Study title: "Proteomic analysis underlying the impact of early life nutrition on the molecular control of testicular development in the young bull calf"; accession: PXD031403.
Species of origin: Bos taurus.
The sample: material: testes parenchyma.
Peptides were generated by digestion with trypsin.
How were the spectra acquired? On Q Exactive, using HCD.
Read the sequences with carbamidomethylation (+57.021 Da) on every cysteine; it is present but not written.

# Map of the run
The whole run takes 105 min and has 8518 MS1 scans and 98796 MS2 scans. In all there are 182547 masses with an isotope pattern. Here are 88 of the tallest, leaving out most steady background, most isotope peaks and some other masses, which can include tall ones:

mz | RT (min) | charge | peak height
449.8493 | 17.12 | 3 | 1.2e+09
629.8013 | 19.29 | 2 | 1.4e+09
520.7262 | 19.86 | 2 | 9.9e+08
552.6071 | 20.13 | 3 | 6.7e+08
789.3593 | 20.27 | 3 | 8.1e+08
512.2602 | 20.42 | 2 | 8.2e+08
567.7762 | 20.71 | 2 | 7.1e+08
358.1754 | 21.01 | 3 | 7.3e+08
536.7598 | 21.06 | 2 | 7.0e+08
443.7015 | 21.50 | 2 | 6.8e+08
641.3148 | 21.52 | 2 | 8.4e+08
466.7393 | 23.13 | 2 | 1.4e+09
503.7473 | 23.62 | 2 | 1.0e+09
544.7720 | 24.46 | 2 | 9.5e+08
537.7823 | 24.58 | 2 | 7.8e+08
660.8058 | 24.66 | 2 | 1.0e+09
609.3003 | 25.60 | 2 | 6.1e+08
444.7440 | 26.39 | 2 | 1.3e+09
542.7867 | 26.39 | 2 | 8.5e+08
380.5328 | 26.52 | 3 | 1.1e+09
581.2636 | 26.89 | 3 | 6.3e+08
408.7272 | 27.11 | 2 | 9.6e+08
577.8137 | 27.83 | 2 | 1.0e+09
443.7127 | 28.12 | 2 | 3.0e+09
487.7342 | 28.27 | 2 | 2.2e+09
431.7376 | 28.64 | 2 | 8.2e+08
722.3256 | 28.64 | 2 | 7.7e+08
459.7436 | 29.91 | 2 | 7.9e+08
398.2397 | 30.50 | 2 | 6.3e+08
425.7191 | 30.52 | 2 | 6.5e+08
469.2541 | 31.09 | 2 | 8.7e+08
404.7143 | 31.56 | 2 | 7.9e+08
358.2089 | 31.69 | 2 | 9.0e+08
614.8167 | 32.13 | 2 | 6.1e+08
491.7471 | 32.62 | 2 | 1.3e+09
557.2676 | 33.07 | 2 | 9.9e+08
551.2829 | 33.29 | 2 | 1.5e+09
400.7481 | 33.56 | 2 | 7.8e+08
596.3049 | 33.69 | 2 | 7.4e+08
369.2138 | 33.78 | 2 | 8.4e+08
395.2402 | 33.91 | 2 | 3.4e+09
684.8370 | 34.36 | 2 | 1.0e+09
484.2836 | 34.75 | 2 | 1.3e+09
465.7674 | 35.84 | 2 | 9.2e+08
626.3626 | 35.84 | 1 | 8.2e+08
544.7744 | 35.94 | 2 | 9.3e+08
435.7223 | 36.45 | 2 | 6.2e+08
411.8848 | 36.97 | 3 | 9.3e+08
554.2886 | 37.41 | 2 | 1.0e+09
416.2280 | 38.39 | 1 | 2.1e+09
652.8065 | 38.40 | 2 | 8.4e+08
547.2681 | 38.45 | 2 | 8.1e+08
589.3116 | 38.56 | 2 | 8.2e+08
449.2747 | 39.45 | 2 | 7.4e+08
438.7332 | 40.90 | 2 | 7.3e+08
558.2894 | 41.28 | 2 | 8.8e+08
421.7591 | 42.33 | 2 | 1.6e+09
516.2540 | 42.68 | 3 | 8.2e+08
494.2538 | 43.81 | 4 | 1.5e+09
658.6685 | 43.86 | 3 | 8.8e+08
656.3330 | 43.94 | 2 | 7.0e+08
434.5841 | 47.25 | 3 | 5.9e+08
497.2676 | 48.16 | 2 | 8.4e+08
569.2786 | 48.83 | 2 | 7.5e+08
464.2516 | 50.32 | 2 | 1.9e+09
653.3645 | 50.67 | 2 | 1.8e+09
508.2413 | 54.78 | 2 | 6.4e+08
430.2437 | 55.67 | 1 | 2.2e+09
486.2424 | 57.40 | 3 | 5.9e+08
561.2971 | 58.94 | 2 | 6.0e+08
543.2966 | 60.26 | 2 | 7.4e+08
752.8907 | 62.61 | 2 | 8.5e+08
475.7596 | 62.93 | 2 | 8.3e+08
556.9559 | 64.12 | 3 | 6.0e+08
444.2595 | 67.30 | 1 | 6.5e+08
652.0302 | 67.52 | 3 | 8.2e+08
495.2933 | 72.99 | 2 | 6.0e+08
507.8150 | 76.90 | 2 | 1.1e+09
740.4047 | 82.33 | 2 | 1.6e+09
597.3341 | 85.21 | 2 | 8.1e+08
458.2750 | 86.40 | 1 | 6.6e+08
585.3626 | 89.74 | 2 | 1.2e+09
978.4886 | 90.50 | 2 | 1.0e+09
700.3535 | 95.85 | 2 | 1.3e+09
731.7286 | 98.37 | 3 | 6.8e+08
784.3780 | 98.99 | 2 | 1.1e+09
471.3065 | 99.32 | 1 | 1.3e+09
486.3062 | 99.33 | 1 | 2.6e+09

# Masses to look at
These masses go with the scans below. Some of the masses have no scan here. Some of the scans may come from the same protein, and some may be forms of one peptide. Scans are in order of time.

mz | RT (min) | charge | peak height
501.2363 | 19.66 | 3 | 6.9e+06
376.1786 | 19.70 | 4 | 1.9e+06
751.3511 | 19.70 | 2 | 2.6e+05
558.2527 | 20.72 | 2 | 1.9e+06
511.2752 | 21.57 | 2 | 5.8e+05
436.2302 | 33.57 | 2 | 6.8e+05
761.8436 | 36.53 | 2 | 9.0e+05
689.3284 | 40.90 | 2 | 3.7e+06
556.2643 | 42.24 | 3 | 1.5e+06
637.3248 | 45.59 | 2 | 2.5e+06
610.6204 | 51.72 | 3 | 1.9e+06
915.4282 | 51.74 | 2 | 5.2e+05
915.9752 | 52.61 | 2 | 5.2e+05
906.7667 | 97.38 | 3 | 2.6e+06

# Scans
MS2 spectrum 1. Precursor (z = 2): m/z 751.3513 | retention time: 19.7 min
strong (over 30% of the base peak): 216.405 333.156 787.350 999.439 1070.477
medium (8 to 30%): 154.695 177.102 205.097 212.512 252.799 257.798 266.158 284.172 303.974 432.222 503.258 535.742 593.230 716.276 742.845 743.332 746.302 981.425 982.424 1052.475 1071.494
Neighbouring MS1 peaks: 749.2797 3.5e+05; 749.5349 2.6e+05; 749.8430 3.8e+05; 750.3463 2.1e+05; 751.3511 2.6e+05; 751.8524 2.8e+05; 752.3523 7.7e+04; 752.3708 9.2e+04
Candidate: GFQVAPDHHNDHK (confidence 99%)
Protein: Cytoplasmic aconitate hydratase (ACO1, Q0VCU1)
Fragment matches:
177.10,a2+
205.10,b2+
284.17,y2+
333.16,b3+
432.22,b4+
503.26,b5+
535.74,y9++
716.28,internal-PDHHND
981.43,y8-H2O+
999.44,y8+
1052.48,y9-H2O+
1070.48,y9+

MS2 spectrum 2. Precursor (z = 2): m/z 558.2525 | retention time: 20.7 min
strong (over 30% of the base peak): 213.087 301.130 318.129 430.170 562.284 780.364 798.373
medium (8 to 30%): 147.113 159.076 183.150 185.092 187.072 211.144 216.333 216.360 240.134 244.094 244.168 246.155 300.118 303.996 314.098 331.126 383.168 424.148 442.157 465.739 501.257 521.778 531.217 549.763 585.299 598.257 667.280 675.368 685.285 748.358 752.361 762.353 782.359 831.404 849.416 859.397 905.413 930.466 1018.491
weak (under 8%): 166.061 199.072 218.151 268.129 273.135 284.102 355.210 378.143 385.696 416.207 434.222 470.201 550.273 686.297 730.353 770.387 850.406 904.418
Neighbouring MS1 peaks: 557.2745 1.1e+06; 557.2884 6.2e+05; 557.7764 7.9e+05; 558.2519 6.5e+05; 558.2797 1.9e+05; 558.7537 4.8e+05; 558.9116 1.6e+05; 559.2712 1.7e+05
Candidate: SGTHSQSLPDS (confidence 99%)
Protein: Mediator of RNA polymerase II transcription subunit 21 (MED21, Q2TBU8)
Fragment matches:
300.12,y3-H2O+
318.13,y3+
383.17,b4+
470.20,b5+
598.26,b6+
667.28,b7-H2O+
685.29,b7+
780.36,b8-H2O+
798.37,b8+

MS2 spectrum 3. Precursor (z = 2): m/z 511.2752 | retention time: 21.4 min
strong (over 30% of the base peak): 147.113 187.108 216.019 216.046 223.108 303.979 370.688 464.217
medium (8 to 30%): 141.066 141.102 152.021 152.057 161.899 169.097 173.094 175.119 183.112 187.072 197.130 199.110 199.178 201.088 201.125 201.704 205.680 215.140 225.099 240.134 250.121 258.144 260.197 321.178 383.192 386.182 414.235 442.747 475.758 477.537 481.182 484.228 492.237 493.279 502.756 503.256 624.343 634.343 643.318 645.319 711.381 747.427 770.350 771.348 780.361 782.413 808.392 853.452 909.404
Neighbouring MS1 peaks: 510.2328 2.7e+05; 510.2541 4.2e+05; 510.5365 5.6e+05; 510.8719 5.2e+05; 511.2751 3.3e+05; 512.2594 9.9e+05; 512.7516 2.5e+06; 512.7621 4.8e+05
Candidate: APAASGPTPPR (confidence 99%)
Protein: Sterol regulatory element-binding protein 2 (SREBF2, F1ML06)
Fragment matches:
141.10,a2+
169.10,b2+
175.12,y1+
240.13,b3+
383.19,y8-NH3++
475.76,y10++
502.76,prec-NH3++
503.26,prec-NH3++ isotope
624.34,y6+
711.38,y7+
782.41,y8+
853.45,y9+

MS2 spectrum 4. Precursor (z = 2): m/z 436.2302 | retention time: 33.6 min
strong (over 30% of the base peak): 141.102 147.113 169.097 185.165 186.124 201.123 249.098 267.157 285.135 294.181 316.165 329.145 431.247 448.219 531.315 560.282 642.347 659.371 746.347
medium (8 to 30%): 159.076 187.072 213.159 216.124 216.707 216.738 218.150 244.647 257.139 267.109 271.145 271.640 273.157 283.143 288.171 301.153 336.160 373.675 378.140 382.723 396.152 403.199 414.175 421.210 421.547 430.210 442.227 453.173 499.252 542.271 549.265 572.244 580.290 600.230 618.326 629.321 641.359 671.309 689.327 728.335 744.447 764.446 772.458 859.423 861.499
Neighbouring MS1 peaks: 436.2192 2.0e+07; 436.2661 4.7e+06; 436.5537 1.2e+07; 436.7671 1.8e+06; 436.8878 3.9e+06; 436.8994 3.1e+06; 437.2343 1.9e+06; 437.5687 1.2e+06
Candidate: LEEDLPR (confidence 60%)
Protein: Alpha-adducin (ADD1, A0A3Q1N7L7), if the peptide is right
Fragment matches:
629.32,y5+

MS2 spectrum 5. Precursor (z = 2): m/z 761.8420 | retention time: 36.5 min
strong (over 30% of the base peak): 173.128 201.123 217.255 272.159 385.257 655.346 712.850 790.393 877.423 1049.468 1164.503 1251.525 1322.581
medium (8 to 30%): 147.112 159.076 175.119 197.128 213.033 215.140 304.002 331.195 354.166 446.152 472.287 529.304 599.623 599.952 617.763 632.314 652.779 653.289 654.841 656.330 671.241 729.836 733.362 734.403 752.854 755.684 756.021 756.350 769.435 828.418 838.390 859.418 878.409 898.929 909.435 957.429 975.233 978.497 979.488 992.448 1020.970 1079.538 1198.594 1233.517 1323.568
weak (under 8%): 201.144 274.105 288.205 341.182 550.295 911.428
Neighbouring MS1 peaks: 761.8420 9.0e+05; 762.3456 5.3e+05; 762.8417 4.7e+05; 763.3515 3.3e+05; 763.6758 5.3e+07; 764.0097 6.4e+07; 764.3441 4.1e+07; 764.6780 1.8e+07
Candidate: SLASDGDSGTCSPLR (confidence 99%)
Protein: Alpha-adducin (ADD1, A0A3Q1N7L7)
Fragment matches:
159.08,internal-AS
173.13,a2+
175.12,y1+
201.12,b2+
272.16,b3+
274.11,internal-ASD
288.21,y2+
341.18,b4-H2O+
385.26,y3+
472.29,y4+
617.76,y12-NH3++
632.31,y5+
652.78,y13-H2O++
733.36,y6+
790.39,y7+
859.42,y8-H2O+
877.42,y8+
992.45,y9+
1049.47,y10+
1164.50,y11+
1233.52,y12-H2O+
1251.53,y12+
1322.58,y13+

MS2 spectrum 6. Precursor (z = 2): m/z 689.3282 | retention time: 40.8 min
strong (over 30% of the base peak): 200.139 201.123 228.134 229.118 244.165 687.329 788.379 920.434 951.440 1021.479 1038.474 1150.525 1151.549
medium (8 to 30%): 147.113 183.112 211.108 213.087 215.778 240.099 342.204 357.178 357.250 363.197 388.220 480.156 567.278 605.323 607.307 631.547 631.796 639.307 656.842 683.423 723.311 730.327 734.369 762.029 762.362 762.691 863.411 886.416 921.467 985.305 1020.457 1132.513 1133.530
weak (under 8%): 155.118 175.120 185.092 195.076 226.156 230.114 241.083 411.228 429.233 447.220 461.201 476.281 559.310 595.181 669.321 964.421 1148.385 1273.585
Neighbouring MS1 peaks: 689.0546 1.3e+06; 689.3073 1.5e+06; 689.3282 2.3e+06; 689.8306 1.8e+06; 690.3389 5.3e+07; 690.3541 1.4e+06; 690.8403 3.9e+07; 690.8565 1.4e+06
Candidate: NLETGEEELTSR (confidence 99%)
Protein: Serine/threonine-protein phosphatase PGAM5, mitochondrial (PGAM5, E1BIE7)
Fragment matches:
175.12,y1+
200.14,a2+
211.11,b2-NH3+
228.13,b2+
357.18,b3+
363.20,y3+
476.28,y4+
605.32,y5+
734.37,y6+
863.41,y7+
920.43,y8+
1021.48,y9+
1132.51,y10-H2O+
1150.53,y10+

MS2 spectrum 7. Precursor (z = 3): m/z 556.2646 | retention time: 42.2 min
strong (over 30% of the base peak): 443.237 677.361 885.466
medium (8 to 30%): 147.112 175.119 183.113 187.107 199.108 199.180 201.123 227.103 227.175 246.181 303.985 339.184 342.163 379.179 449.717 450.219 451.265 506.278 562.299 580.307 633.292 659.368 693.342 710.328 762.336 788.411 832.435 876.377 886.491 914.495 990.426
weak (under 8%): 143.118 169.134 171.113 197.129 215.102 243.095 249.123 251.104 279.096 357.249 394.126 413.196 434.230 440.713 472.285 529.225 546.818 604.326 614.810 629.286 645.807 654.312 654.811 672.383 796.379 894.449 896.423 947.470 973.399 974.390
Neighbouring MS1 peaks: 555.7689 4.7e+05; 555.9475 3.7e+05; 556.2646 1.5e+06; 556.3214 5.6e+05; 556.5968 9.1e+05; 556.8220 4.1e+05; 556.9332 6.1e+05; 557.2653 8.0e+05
Candidate: FDRVDENNPEYLR (confidence 99%)
Protein: Alpha-adducin (ADD1, A0A3Q1N7L7)
Fragment matches:
175.12,y1+
339.18,y5++
451.27,y3+
562.30,y4-H2O+
580.31,y4+
633.29,b5+
677.36,y5+
762.34,b6+
876.38,b7+
973.40,b8-NH3+
990.43,b8+

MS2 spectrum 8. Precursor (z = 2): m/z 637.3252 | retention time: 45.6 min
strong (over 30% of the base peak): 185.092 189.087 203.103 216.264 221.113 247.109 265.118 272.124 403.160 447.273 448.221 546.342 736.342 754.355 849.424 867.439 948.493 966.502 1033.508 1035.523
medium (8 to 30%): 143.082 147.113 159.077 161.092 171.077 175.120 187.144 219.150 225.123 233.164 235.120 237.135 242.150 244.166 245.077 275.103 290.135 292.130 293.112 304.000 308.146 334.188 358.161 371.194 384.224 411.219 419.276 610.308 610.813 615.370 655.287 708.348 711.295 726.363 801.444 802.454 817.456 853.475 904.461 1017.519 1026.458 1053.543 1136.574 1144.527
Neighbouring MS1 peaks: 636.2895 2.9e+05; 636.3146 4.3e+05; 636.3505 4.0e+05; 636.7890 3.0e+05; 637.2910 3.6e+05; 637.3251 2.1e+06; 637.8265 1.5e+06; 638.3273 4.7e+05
Candidate: EYQPHVIVSTT (confidence 99%)
Protein: Alpha-adducin (ADD1, A0A3Q1N7L7)
Fragment matches:
161.09,internal-ST-CO
171.08,internal-ST-H2O
189.09,internal-ST
203.10,y2-H2O+
221.11,y2+
235.12,internal-PH
237.14,internal-HV
265.12,a2+
275.10,b2-H2O+
290.14,y3-H2O+
292.13,internal-YQ
293.11,b2+
308.15,y3+
334.19,internal-PHV
403.16,b3-H2O+
447.27,internal-PHVI
546.34,internal-PHVIV
655.29,b5+
726.36,a6+
736.34,b6-H2O+
754.36,b6+
849.42,b7-H2O+
853.48,y8+
867.44,b7+
948.49,b8-H2O+
966.50,b8+
1035.52,b9-H2O+
1053.54,b9+
1136.57,b10-H2O+

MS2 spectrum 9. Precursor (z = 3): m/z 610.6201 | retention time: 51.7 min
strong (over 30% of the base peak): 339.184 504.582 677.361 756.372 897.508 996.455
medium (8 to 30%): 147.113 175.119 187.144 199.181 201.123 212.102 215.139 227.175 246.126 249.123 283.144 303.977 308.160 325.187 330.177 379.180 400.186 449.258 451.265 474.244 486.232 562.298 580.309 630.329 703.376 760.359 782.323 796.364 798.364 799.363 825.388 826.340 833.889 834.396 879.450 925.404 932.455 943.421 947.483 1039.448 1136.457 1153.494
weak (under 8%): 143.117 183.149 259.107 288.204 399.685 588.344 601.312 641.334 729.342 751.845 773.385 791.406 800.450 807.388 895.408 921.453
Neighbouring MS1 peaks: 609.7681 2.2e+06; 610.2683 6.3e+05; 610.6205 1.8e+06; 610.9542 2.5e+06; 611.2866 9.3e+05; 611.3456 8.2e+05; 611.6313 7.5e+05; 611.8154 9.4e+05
Relative to scan 7, this peptide measures about 163.07 Da heavier. Shared peaks include that scan's y1+, y3+, y4+, y5+ and y5++. Moved by the same mass: scan 7's b5+ to 796.36 (b6+ here), b6+ to 925.40 (b7+ here), b7+ to 1039.45 (b8+ here), b8+ to 1153.49 (b9+ here).
Candidate: YFDRVDENNPEYLR (confidence 99%)
Protein: Alpha-adducin (ADD1, A0A3Q1N7L7)
Fragment matches:
175.12,y1+
283.14,a2+
288.20,y2+
330.18,y5-H2O++
339.18,y5++
451.27,y3+
486.23,internal-DRVD
562.30,y4-H2O+
580.31,y4+
677.36,y5+
751.85,y12-NH3++
760.36,y12++
791.41,y6+
796.36,b6+
825.39,y13-NH3++
833.89,y13++
834.40,y13++ isotope
925.40,b7+
1039.45,b8+
1136.46,b9-NH3+
1153.49,b9+

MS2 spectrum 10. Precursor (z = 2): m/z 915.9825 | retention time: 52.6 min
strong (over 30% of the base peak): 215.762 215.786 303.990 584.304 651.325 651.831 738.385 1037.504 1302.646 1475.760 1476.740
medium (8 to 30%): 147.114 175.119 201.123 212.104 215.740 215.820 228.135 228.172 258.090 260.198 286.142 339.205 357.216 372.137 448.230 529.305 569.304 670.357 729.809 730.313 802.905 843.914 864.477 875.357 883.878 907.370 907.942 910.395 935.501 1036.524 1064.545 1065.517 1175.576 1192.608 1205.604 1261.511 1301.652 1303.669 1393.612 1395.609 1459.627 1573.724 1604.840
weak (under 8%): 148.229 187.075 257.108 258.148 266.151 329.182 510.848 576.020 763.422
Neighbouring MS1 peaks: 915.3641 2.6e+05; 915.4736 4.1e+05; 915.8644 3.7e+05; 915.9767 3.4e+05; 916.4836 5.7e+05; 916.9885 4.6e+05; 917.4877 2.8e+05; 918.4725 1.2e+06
Candidate: SLVQTPPAPPGDTPPEAR via the M+1 peak (confidence 60%) or RTNRPGISTTDRGFPR (confidence 5%)
Protein: tRNA (uracil-5-)-methyltransferase homolog A (TRMT2A, E1BMX2), if the peptide is right
Fragment matches, assuming the first:
175.12,y1+
201.12,b2+
529.31,b5+
569.30,y5+
651.33,y13++
651.83,y13++ isotope
670.36,y6+
1036.52,y10+
1301.65,y13+
1302.65,y13+ isotope

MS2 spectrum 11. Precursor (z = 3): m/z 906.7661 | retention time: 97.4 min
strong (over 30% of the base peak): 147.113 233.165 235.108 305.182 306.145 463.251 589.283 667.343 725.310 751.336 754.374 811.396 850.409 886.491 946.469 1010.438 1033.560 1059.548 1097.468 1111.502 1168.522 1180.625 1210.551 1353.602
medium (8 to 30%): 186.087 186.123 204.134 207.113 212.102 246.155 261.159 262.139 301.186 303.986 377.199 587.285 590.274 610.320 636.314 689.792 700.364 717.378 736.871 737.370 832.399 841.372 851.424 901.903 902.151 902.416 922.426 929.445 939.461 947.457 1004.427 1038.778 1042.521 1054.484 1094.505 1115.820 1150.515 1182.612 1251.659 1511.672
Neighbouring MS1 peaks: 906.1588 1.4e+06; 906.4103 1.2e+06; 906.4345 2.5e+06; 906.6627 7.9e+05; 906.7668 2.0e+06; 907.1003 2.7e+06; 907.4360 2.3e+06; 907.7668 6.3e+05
Candidate: ATIANM(ox)CPEYGATAAFFPVDEVSIK (confidence 90%)
Protein: Cytoplasmic aconitate hydratase (ACO1, Q0VCU1)
Fragment matches:
147.11,y1+
886.49,y8+
1004.43,b9+
1033.56,y9+
1180.63,y10+
1251.66,y11+

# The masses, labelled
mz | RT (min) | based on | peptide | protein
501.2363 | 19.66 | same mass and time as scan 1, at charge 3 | GFQVAPDHHNDHK | ACO1
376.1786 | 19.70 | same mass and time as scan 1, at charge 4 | GFQVAPDHHNDHK | ACO1
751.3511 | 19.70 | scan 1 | GFQVAPDHHNDHK | ACO1
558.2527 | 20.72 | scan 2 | SGTHSQSLPDS | MED21
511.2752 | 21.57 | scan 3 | APAASGPTPPR | SREBF2
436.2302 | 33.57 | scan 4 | LEEDLPR (uncertain) | ADD1, if the peptide is right
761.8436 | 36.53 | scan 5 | SLASDGDSGTCSPLR | ADD1
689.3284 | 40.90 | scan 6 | NLETGEEELTSR | PGAM5
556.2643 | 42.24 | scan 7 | FDRVDENNPEYLR | ADD1
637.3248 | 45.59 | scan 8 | EYQPHVIVSTT | ADD1
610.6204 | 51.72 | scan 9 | YFDRVDENNPEYLR | ADD1
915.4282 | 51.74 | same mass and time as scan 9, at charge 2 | YFDRVDENNPEYLR | ADD1
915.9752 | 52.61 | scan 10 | SLVQTPPAPPGDTPPEAR via the M+1 peak (uncertain) | TRMT2A, if the peptide is right
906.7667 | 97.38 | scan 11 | ATIANM(ox)CPEYGATAAFFPVDEVSIK | ACO1

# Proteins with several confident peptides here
- Scans 1 and 11: 2 peptides of Cytoplasmic aconitate hydratase (ACO1, Q0VCU1). These scans cover residues 294-318 and 401-413 of its 889 residues.
- Scans 5, 7, 8 and 9: 4 peptides of Alpha-adducin (ADD1, A0A3Q1N7L7). These scans cover residues 24-37, 420-434 and 580-590 of its 769 residues. Scan 4 may belong here too.